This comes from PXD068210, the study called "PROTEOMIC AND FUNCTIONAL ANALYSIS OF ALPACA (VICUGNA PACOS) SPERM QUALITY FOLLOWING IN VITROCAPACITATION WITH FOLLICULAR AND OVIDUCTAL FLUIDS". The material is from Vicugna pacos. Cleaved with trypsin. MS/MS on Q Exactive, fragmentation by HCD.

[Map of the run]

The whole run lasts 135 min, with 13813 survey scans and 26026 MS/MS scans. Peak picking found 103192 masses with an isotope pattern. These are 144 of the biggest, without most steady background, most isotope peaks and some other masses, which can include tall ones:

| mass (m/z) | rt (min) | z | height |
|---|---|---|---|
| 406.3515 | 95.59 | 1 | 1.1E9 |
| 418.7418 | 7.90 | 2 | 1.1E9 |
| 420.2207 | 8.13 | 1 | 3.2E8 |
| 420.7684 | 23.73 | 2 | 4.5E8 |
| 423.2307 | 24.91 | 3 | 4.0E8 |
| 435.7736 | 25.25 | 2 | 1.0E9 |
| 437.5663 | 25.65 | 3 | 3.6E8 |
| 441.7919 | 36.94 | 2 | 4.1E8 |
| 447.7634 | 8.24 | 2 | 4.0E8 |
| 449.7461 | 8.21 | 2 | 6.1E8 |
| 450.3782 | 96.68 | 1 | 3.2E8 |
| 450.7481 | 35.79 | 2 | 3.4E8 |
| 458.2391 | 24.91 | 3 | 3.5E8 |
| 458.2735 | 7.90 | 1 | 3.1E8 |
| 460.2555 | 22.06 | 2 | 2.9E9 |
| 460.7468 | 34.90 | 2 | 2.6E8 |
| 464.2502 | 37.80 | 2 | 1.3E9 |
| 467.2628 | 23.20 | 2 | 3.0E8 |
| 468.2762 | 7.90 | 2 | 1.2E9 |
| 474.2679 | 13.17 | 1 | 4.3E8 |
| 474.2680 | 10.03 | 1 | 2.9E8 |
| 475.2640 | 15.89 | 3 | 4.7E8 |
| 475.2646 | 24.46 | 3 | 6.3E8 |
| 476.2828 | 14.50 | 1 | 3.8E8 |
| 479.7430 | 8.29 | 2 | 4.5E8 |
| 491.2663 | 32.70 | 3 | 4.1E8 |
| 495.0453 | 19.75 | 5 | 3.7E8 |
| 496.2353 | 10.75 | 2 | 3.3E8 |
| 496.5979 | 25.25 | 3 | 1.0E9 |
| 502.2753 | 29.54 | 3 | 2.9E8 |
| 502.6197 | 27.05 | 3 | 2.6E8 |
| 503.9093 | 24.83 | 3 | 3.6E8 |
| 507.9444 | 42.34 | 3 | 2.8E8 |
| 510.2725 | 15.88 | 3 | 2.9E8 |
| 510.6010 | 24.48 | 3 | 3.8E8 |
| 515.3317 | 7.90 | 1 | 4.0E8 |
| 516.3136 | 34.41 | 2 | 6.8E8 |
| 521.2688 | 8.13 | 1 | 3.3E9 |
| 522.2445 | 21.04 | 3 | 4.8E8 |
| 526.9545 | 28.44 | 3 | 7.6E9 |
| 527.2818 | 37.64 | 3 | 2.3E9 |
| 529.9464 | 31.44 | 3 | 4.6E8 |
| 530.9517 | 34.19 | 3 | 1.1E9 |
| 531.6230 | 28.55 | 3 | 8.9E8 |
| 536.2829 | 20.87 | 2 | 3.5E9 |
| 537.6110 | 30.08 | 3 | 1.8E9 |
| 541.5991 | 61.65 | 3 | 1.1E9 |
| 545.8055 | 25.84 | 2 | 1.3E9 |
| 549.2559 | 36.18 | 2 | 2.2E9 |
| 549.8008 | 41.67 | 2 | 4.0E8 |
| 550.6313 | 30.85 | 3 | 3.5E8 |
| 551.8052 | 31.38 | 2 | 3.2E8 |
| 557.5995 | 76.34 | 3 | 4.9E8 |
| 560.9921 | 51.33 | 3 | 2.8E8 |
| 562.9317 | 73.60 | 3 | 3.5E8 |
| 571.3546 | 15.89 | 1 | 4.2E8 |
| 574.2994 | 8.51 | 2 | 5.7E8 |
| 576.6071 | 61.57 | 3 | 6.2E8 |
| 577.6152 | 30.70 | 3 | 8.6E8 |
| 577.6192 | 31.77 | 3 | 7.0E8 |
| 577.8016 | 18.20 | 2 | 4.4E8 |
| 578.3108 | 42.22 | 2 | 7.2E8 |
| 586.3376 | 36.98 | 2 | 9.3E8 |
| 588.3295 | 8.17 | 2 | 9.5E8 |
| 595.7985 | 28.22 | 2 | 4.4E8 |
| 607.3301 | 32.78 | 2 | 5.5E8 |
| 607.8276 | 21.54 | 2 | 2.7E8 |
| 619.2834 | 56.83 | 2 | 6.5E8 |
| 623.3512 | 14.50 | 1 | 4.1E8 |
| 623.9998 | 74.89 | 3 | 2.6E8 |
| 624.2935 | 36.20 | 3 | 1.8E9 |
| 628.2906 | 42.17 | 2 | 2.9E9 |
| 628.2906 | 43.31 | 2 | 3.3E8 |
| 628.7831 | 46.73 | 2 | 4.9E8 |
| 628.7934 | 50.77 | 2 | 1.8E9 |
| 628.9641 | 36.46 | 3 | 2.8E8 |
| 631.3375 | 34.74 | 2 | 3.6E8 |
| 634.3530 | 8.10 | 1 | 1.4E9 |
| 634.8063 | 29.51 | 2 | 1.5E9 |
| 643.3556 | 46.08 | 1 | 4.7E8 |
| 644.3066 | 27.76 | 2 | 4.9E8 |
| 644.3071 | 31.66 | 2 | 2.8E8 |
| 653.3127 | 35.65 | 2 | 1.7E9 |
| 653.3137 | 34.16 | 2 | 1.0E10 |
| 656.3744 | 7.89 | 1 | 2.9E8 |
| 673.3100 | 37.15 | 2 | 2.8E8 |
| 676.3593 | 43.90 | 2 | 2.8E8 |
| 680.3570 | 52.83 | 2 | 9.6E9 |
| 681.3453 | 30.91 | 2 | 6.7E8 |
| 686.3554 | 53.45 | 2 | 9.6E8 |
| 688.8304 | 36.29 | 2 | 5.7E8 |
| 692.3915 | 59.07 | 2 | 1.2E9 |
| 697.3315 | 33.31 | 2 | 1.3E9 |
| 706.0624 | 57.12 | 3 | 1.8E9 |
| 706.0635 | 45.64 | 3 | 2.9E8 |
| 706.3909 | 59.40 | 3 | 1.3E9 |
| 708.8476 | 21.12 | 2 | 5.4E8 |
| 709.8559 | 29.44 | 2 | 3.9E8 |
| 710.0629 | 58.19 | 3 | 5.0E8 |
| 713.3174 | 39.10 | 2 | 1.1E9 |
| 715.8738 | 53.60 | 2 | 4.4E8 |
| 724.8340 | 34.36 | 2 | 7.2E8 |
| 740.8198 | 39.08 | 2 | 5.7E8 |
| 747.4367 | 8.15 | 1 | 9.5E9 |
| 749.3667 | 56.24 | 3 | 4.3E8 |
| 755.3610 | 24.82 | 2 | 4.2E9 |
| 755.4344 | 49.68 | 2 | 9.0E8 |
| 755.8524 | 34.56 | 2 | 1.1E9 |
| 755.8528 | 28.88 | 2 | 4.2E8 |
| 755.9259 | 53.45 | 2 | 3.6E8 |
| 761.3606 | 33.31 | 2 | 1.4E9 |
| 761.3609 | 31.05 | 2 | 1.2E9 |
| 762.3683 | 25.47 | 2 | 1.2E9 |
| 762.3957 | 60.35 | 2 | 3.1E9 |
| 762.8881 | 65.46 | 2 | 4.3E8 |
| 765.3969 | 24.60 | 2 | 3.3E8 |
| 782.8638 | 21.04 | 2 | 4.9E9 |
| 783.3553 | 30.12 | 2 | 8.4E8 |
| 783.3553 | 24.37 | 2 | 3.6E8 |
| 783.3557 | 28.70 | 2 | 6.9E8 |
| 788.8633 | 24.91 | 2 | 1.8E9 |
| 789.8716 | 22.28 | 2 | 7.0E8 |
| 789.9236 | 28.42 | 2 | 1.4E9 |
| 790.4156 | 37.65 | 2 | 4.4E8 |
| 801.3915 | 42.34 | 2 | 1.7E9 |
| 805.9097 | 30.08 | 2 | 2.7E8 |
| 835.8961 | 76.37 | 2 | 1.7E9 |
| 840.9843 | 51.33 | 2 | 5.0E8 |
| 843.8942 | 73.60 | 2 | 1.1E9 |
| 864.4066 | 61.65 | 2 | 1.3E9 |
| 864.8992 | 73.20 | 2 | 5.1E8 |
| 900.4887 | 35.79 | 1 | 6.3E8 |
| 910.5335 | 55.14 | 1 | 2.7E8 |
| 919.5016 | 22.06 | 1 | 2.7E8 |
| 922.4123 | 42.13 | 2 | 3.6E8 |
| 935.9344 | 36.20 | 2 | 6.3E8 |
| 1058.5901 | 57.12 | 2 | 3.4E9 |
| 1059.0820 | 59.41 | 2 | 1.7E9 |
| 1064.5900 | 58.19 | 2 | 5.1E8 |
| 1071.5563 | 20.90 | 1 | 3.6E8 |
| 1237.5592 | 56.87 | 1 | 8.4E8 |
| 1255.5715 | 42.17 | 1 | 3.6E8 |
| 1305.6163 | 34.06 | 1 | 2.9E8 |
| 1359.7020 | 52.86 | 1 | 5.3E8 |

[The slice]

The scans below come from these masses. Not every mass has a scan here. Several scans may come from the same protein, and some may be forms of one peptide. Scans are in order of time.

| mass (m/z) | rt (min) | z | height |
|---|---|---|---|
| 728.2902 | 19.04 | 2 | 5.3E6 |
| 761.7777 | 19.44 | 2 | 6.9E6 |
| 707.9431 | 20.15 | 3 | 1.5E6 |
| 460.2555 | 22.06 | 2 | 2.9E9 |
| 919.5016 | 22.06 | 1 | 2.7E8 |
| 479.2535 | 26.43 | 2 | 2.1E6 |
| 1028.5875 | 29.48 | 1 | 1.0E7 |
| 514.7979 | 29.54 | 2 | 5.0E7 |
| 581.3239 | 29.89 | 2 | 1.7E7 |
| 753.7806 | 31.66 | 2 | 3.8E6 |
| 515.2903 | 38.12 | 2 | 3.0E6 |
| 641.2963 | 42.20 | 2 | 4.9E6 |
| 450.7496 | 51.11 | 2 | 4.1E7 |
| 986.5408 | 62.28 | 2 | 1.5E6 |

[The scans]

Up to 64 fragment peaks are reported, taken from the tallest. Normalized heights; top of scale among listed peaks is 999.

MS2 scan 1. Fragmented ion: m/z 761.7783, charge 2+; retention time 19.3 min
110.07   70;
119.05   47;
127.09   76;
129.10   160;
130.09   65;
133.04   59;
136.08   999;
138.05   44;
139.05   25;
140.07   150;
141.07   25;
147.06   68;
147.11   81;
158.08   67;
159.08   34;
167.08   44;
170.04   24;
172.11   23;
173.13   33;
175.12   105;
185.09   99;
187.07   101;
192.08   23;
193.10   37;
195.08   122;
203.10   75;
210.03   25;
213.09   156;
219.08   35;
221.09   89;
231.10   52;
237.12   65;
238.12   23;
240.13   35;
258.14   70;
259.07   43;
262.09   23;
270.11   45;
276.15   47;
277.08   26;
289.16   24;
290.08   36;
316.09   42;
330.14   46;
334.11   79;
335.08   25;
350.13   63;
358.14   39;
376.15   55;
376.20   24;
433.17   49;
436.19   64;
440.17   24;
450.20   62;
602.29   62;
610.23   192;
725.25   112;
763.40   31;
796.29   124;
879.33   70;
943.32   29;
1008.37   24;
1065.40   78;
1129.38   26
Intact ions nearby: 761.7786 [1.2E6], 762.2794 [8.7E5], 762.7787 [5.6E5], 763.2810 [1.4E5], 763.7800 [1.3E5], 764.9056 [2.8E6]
Leading candidate: ETYGEM[Oxidation]ADC[Propionamide]C[Carbamidomethyl]EK [90%]
Protein: Albumin (ALB, A0A6I9IHM8)
Peaks accounted for: 147.11 y1+, 276.15 y2+, 436.19 y3+, 610.23 y4+, 725.25 y5+, 796.29 y6+, 943.32 y7+, 231.10 b2+, 129.10 y1-H2O+, 130.09 y1-NH3+, 258.14 y2-H2O+, 879.33 y7-CH4SO+, 1008.37 y8-CH4SO+, 1065.40 y9-CH4SO+, 213.09 b2-H2O+, 376.15 b3-H2O+, 433.17 b4-H2O+, 203.10 a2+, 159.08 int. GE-CO, 187.07 int. GE, 193.10 int. YG-CO, 219.08 int. M[Oxidation]A, 221.09 int. YG, 259.07 int. EM[Oxidation]-H2O, 262.09 int. DC[Propionamide]-CO, 277.08 int. EM[Oxidation], 290.08 int. DC[Propionamide], 316.09 int. GEM[Oxidation]-H2O, 334.11 int. GEM[Oxidation], 335.08 int. C[Propionamide]C[Carbamidomethyl], 350.13 int. YGE, 133.04 C(cam) immonium, 136.08 Y immonium

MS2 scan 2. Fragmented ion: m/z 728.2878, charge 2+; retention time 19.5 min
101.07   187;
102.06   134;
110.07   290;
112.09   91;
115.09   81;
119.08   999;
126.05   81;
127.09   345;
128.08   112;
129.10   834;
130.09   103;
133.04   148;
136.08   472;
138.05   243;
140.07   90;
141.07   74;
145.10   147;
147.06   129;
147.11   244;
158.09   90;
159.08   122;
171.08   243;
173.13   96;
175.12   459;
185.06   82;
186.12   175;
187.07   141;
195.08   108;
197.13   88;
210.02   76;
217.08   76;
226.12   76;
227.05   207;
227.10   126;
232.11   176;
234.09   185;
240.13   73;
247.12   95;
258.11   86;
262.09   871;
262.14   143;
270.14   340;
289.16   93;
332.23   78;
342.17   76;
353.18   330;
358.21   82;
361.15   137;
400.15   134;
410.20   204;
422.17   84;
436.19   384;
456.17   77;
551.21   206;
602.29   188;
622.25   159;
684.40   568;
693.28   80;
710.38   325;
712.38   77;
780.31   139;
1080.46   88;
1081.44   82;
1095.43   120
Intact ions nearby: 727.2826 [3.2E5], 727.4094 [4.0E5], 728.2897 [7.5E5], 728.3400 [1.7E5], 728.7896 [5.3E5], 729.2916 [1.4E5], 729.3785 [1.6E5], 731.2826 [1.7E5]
Leading candidate: TC[Carbamidomethyl]VADESAADC[Propionamide]DK [90%]
Protein: Albumin (ALB, A0A6I9IHM8)
Peaks accounted for: 147.11 y1+, 262.14 y2+, 436.19 y3+, 551.21 y4+, 622.25 y5+, 693.28 y6+, 780.31 y7+, 1095.43 y10+, 262.09 b2+, 361.15 b3+, 129.10 y1-H2O+, 130.09 y1-NH3+, 234.09 a2+, 258.11 int. AAD, 102.06 E immonium, 133.04 C(cam) immonium

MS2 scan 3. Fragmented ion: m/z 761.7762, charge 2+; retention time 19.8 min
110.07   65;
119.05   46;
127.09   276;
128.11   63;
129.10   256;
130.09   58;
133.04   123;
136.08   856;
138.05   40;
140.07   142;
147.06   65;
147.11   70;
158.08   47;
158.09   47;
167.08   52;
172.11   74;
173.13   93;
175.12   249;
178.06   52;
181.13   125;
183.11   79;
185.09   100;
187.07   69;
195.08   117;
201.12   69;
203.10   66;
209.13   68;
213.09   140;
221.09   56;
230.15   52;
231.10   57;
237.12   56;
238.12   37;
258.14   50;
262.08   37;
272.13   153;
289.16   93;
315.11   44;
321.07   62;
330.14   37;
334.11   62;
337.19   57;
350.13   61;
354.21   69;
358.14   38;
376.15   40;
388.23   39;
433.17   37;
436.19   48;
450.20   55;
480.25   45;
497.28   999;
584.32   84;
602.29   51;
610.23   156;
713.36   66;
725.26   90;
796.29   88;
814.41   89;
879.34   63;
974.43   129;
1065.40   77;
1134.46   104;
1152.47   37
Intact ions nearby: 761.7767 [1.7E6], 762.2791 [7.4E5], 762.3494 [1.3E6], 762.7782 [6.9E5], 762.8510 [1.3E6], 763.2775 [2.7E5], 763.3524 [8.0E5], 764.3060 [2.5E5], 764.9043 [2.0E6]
The same precursor as scan 1. A modification may sit on another residue here, which would move the fragments between the two sites. Shared peaks include that scan's b2+, y1+, y4+, y5+ and y6+.
Leading candidate: ETYGEM[Oxidation]ADC[Carbamidomethyl]C[Propionamide]EK [75%]; something unlisted [25%]
Protein: Albumin (ALB, A0A6I9IHM8), if the peptide is right
Peaks accounted for: 147.11 y1+, 450.20 y3+, 610.23 y4+, 725.26 y5+, 796.29 y6+, 231.10 b2+, 129.10 y1-H2O+, 130.09 y1-NH3+, 258.14 y2-H2O+, 213.09 b2-H2O+, 376.15 b3-H2O+, 433.17 b4-H2O+, 203.10 a2+, 334.11 int. GEM[Oxidation], 350.13 int. YGE, 133.04 C(cam) immonium, 136.08 Y immonium

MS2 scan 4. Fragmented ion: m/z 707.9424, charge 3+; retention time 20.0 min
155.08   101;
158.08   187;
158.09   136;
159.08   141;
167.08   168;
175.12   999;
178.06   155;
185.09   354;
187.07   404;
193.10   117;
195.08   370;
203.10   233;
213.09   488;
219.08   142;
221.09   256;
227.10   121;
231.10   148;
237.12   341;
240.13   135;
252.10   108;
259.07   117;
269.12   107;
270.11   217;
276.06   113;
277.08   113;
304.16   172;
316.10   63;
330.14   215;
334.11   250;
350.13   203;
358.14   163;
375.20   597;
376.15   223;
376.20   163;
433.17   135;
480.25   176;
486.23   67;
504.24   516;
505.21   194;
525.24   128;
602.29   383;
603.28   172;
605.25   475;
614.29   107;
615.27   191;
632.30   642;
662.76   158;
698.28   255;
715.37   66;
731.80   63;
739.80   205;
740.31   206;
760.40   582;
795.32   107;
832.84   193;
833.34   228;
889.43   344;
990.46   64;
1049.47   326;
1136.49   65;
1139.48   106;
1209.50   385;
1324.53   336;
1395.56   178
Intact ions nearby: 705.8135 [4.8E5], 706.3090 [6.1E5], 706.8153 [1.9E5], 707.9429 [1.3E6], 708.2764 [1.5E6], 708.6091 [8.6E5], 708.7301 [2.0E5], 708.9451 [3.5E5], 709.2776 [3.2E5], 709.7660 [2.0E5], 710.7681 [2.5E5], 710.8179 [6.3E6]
Compared with scan 1, the neutral mass is about 599.26 Da heavier. Shared peaks include scan 1's b2+. Shifted by that mass: scan 1's y4+ to 1209.50 (y9+ here), y5+ to 1324.53 (y10+ here), y6+ to 1395.56 (y11+ here).
Leading candidate: ETYGEM[Oxidation]ADC[Carbamidomethyl]C[Carbamidomethyl]EKQEAER [99%]
Protein: Albumin (ALB, A0A6I9IHM8)
Peaks accounted for: 175.12 y1+, 304.16 y2+, 375.20 y3+, 504.24 y4+, 632.30 y5+, 760.40 y6+, 889.43 y7+, 1049.47 y8+, 525.24 y8++, 1209.50 y9+, 605.25 y9++, 1324.53 y10+, 662.76 y10++, 1395.56 y11+, 698.28 y11++, 231.10 b2+, 158.09 y1-NH3+, 486.23 y4-H2O+, 614.29 y5-H2O+, 615.27 y5-NH3+, 213.09 b2-H2O+, 376.15 b3-H2O+, 433.17 b4-H2O+, 203.10 a2+, 159.08 int. GE-CO, 187.07 int. GE, 193.10 int. YG-CO, 219.08 int. M[Oxidation]A, 221.09 int. YG, 259.07 int. EM[Oxidation]-H2O, 276.06 int. DC[Carbamidomethyl], 277.08 int. EM[Oxidation], 316.10 int. GEM[Oxidation]-H2O, 334.11 int. GEM[Oxidation], 350.13 int. YGE

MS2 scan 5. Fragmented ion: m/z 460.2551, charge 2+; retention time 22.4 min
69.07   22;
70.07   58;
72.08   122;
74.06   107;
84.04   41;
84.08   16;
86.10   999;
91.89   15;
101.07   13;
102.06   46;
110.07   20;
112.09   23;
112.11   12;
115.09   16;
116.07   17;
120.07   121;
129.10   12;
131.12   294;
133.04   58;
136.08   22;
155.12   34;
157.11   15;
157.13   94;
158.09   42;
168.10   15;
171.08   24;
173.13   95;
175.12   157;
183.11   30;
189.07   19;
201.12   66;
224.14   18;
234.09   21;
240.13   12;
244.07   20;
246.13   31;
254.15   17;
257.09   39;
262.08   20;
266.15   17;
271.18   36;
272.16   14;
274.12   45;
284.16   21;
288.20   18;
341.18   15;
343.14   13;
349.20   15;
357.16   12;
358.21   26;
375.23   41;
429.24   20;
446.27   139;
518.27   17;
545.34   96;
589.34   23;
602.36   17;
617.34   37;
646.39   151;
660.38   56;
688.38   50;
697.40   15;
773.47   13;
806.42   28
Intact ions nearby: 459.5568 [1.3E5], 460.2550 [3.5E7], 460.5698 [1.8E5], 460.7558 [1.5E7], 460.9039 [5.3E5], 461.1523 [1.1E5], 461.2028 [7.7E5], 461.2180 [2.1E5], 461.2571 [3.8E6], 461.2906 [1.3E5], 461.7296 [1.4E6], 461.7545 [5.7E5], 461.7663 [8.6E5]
Leading candidate: LC[Carbamidomethyl]TVASLR [99%]
Protein: Albumin (ALB, A0A6I9IHM8)
Peaks accounted for: 175.12 y1+, 288.20 y2+, 375.23 y3+, 446.27 y4+, 545.34 y5+, 646.39 y6+, 806.42 y7+, 274.12 b2+, 157.11 y1-H2O+, 158.09 y1-NH3+, 271.18 y2-NH3+, 358.21 y3-NH3+, 429.24 y4-NH3+, 357.16 b3-H2O+, 246.13 a2+, 173.13 int. TV-CO, 183.11 int. TV-H2O, 201.12 int. TV, 234.09 int. C[Carbamidomethyl]T-CO, 244.07 int. C[Carbamidomethyl]T-H2O, 262.08 int. C[Carbamidomethyl]T, 72.08 V immonium, 74.06 T immonium, 86.10 L/I immonium, 112.09 R-NH3 immonium, 133.04 C(cam) immonium

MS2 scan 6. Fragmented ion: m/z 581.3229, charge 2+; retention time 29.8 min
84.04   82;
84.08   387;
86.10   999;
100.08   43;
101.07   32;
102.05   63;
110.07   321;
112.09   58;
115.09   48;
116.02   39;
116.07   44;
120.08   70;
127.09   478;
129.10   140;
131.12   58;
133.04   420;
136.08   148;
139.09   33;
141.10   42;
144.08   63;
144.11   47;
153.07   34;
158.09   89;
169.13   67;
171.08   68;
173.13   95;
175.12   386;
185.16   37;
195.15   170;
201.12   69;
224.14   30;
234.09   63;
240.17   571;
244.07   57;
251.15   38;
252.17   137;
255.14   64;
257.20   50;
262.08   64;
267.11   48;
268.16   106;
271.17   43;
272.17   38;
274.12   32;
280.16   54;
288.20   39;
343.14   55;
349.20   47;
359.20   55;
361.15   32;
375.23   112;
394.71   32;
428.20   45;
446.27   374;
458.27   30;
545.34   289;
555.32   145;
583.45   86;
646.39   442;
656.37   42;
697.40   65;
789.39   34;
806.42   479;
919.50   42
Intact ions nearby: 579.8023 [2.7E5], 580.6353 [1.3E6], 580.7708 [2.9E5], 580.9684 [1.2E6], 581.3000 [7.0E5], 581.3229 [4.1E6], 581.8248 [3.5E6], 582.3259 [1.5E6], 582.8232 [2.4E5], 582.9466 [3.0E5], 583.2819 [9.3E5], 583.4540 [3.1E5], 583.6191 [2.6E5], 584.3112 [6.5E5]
Compared with scan 5, the neutral mass is about 242.14 Da heavier. Shared peaks include that scan's y1+, y2+, y3+, y4+, y5+, y6+ and y7+.
Leading candidate: NKLC[Carbamidomethyl]TVASLR [95%]
Protein: Albumin (ALB, A0A6I9IHM8)
Peaks accounted for: 175.12 y1+, 288.20 y2+, 375.23 y3+, 446.27 y4+, 545.34 y5+, 646.39 y6+, 806.42 y7+, 919.50 y8+, 158.09 y1-NH3+, 271.17 y2-NH3+, 789.39 y7-NH3+, 394.71 y7-H2O++, 343.14 int. C[Carbamidomethyl]TV-H2O, 361.15 int. C[Carbamidomethyl]TV, 84.08 K-NH3 immonium, 86.10 L/I immonium, 112.09 R-NH3 immonium, 133.04 C(cam) immonium

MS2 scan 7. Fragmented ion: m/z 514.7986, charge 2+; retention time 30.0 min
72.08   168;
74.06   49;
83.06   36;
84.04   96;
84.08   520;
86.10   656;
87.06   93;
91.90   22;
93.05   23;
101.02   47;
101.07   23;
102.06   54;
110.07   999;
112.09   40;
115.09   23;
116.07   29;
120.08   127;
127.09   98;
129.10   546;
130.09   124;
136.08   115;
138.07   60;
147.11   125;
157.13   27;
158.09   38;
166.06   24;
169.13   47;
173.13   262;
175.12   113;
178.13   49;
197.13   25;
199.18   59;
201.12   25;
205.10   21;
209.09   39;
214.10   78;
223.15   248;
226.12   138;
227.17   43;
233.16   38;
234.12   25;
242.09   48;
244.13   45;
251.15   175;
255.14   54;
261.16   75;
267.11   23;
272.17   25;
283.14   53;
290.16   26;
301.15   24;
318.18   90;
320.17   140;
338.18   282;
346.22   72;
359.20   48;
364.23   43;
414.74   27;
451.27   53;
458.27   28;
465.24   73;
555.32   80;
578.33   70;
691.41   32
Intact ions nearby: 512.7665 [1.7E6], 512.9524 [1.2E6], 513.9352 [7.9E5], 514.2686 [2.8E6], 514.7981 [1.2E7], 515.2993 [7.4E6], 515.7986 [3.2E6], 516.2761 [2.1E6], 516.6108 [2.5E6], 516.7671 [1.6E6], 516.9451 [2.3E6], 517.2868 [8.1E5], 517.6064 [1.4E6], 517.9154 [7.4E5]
Leading candidate: SLHILFGNK [99%]
Protein: Albumin (ALB, A0A6I9IHM8)
Peaks accounted for: 147.11 y1+, 261.16 y2+, 318.18 y3+, 465.24 y4+, 578.33 y5+, 691.41 y6+, 414.74 y7++, 201.12 b2+, 338.18 b3+, 451.27 b4+, 129.10 y1-H2O+, 130.09 y1-NH3+, 244.13 y2-NH3+, 301.15 y3-NH3+, 320.17 b3-H2O+, 173.13 a2+, 199.18 int. IL-CO, 205.10 int. FG, 223.15 int. LH-CO, 227.17 int. IL, 251.15 int. LH, 364.23 int. LHI, 84.08 K-NH3 immonium, 86.10 L/I immonium, 87.06 N immonium, 110.07 H immonium, 120.08 F immonium

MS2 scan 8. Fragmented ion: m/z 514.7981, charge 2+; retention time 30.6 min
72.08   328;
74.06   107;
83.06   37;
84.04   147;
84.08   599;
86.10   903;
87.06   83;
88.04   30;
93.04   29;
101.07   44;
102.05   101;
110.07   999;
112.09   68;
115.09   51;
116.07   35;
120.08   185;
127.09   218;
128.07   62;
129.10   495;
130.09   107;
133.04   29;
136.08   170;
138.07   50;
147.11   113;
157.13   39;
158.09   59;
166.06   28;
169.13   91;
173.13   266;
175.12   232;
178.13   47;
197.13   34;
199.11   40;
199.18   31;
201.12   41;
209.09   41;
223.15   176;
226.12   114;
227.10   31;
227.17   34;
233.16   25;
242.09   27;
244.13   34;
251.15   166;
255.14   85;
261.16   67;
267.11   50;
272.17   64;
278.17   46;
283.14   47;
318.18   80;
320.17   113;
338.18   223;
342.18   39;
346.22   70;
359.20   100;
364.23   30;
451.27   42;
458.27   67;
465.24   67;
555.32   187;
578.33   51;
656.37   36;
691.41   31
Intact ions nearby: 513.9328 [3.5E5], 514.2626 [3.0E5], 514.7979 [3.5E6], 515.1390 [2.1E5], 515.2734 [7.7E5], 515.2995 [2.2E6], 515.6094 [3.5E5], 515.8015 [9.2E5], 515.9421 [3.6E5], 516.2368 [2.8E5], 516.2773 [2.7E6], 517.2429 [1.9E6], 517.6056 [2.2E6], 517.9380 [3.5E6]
The same precursor as scan 7. Shared peaks include scan 7's b3+, b4+, y1+, y2+, y3+, y4+, y5+ and y6+.
Leading candidate: SLHILFGNK [99%]
Protein: Albumin (ALB, A0A6I9IHM8)
Peaks accounted for: 147.11 y1+, 261.16 y2+, 318.18 y3+, 465.24 y4+, 578.33 y5+, 691.41 y6+, 201.12 b2+, 338.18 b3+, 451.27 b4+, 129.10 y1-H2O+, 130.09 y1-NH3+, 244.13 y2-NH3+, 320.17 b3-H2O+, 173.13 a2+, 199.18 int. IL-CO, 223.15 int. LH-CO, 227.17 int. IL, 251.15 int. LH, 364.23 int. LHI, 84.08 K-NH3 immonium, 86.10 L/I immonium, 87.06 N immonium, 110.07 H immonium, 120.08 F immonium

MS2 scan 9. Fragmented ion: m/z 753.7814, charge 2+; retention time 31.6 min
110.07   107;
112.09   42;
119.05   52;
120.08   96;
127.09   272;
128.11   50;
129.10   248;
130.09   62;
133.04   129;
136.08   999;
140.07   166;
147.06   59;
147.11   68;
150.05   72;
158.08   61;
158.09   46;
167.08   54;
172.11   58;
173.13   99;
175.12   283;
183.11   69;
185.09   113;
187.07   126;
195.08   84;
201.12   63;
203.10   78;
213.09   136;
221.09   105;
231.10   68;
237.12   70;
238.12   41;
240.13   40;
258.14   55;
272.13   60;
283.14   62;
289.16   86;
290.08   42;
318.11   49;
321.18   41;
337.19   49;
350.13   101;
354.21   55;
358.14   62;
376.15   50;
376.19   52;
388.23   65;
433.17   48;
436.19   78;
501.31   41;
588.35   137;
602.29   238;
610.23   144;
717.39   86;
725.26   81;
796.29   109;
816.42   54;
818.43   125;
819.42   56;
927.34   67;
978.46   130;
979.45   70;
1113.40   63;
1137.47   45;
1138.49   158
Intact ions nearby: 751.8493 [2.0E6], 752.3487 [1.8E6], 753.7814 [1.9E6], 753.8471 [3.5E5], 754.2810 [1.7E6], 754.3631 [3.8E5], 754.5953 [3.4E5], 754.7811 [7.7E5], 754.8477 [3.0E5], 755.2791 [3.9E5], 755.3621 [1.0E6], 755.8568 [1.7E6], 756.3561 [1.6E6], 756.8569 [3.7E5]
Against scan 1, the neutral mass is about 15.99 Da lighter. Recurring here: scan 1's b2+, y1+, y3+, y4+, y5+ and y6+. Shifted by that mass: scan 1's y7+ to 927.34.
Leading candidate: ETYGEMADC[Propionamide]C[Carbamidomethyl]EK [90%]
Protein: Albumin (ALB, A0A6I9IHM8)
Peaks accounted for: 147.11 y1+, 436.19 y3+, 610.23 y4+, 725.26 y5+, 796.29 y6+, 927.34 y7+, 1113.40 y9+, 231.10 b2+, 129.10 y1-H2O+, 130.09 y1-NH3+, 258.14 y2-H2O+, 213.09 b2-H2O+, 376.15 b3-H2O+, 433.17 b4-H2O+, 203.10 a2+, 318.11 int. GEM, 350.13 int. YGE, 133.04 C(cam) immonium, 136.08 Y immonium

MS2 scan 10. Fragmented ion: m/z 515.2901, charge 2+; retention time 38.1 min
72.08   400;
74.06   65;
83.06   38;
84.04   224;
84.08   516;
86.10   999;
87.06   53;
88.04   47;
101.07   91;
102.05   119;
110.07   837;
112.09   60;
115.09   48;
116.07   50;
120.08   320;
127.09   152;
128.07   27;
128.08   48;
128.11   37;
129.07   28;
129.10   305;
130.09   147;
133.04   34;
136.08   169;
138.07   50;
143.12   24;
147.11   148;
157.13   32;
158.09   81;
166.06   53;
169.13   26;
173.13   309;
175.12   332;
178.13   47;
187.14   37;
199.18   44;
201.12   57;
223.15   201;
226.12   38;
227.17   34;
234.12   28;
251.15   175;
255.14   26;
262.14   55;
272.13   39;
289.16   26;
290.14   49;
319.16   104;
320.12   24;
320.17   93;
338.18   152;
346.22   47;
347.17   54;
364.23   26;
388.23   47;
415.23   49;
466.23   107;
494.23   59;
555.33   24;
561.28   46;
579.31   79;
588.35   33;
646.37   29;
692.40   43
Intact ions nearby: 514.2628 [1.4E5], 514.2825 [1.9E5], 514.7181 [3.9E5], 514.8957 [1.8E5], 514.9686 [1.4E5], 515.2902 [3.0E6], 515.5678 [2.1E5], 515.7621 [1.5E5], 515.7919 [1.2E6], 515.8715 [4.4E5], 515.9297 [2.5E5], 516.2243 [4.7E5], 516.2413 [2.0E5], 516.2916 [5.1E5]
Relative to scan 7, this peptide measures about 0.98 Da heavier. Shared peaks include that scan's b2+, b3+ and y1+. Moved by the same mass: that scan's y2+ to 262.14, y3+ to 319.16, y4+ to 466.23, y5+ to 579.31, y6+ to 692.40.
Leading candidate: SLHILFGN[Deamidated]K [99%]
Protein: Albumin (ALB, A0A6I9IHM8)
Peaks accounted for: 147.11 y1+, 262.14 y2+, 319.16 y3+, 466.23 y4+, 579.31 y5+, 692.40 y6+, 415.23 y7++, 201.12 b2+, 338.18 b3+, 129.10 y1-H2O+, 130.09 y1-NH3+, 320.17 b3-H2O+, 173.13 a2+, 199.18 int. IL-CO, 223.15 int. LH-CO, 227.17 int. IL, 251.15 int. LH, 320.12 int. FGN[Deamidated], 364.23 int. LHI, 84.08 K-NH3 immonium, 86.10 L/I immonium, 110.07 H immonium, 120.08 F immonium

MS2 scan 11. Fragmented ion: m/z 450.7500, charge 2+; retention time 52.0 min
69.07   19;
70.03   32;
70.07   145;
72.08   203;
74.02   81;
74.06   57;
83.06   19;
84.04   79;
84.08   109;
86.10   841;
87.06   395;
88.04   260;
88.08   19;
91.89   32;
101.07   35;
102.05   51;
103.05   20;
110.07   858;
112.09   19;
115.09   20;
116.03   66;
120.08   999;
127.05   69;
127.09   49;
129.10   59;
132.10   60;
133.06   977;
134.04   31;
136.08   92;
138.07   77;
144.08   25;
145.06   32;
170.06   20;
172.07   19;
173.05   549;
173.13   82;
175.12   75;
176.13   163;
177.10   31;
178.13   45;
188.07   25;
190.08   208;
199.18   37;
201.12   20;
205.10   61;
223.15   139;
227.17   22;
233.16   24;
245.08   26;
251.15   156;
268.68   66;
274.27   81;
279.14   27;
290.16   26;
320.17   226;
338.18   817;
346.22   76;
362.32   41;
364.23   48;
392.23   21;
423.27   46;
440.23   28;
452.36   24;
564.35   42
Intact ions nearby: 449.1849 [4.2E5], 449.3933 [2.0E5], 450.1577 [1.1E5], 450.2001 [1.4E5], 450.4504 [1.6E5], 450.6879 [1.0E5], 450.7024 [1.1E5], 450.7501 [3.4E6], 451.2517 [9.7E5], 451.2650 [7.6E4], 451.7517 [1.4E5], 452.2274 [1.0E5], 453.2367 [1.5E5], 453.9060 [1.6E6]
Compared with scan 8, the neutral mass is about 128.10 Da lighter. The peaks in common include that scan's b2+ and b3+. Moved by the same mass: scan 8's y2+ to 133.06 (y1+ here), y3+ to 190.08 (y2+ here).
Leading candidate: SLHILFGN [90%]
Protein: Albumin (ALB, A0A6I9IHM8)
Peaks accounted for: 133.06 y1+, 190.08 y2+, 201.12 b2+, 338.18 b3+, 564.35 b5+, 116.03 y1-NH3+, 172.07 y2-H2O+, 173.05 y2-NH3+, 320.17 b3-H2O+, 173.13 a2+, 177.10 int. FG-CO, 199.18 int. IL-CO, 205.10 int. FG, 223.15 int. LH-CO, 227.17 int. IL, 251.15 int. LH, 364.23 int. LHI, 86.10 L/I immonium, 87.06 N immonium, 110.07 H immonium, 120.08 F immonium

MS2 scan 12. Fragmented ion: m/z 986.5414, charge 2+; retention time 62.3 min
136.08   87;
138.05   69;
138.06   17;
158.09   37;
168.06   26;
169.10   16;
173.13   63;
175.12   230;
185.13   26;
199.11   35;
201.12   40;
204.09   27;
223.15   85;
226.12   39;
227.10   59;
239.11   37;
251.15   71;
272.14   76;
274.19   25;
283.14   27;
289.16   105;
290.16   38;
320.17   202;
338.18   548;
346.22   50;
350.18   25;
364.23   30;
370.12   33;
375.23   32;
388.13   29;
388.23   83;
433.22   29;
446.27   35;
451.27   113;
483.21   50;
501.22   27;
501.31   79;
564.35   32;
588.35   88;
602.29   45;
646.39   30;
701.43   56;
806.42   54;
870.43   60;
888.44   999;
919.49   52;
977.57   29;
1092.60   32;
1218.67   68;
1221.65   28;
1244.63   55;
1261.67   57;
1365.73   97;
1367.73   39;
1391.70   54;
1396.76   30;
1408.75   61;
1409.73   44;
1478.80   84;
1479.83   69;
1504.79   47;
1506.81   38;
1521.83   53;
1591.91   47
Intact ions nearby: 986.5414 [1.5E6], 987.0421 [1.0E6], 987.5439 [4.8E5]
Relative to scan 6, the neutral mass is about 810.44 Da heavier. The peaks in common include that scan's y1+, y3+, y4+, y6+, y7+ and y8+.
Leading candidate: SLHILFGNK[Carbamyl]LC[Carbamidomethyl]TVASLR [75%]; something unlisted [25%]
Protein: Albumin (ALB, A0A6I9IHM8), if the peptide is right
Peaks accounted for: 175.12 y1+, 375.23 y3+, 446.27 y4+, 646.39 y6+, 806.42 y7+, 919.49 y8+, 1261.67 y11+, 1408.75 y12+, 1521.83 y13+, 201.12 b2+, 338.18 b3+, 451.27 b4+, 564.35 b5+, 158.09 y1-NH3+, 1244.63 y11-NH3+, 1391.70 y12-NH3+, 1504.79 y13-NH3+, 320.17 b3-H2O+, 1409.73 b12-H2O+, 173.13 a2+, 364.23 int. LHI

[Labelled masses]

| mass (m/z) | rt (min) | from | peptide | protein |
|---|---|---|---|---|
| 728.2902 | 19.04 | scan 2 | TC[Carbamidomethyl]VADESAADC[Propionamide]DK | ALB |
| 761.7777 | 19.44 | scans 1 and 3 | ETYGEM[Oxidation]ADC[Propionamide]C[Carbamidomethyl]EK | ALB |
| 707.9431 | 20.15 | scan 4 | ETYGEM[Oxidation]ADC[Carbamidomethyl]C[Carbamidomethyl]EKQEAER | ALB |
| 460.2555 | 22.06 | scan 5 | LC[Carbamidomethyl]TVASLR | ALB |
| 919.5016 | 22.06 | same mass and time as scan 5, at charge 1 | LC[Carbamidomethyl]TVASLR | ALB |
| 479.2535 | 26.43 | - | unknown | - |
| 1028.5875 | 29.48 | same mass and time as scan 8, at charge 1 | SLHILFGNK | ALB |
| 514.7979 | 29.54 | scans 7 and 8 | SLHILFGNK | ALB |
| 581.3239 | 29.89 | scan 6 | NKLC[Carbamidomethyl]TVASLR | ALB |
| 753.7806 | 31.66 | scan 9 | ETYGEMADC[Propionamide]C[Carbamidomethyl]EK | ALB |
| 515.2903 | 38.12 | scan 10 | SLHILFGN[Deamidated]K | ALB |
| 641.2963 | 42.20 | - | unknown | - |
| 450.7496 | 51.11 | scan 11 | SLHILFGN | ALB |
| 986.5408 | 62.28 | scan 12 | SLHILFGNK[Carbamyl]LC[Carbamidomethyl]TVASLR (uncertain) | ALB, if the peptide is right |

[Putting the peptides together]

- Scans 1, 2, 4, 5, 6, 7, 8, 9, 10 and 11: 7 peptides of Albumin (ALB, A0A6I9IHM8). These scans cover residues 76-122 of its 607 residues. Scans 3 and 12 may belong here too.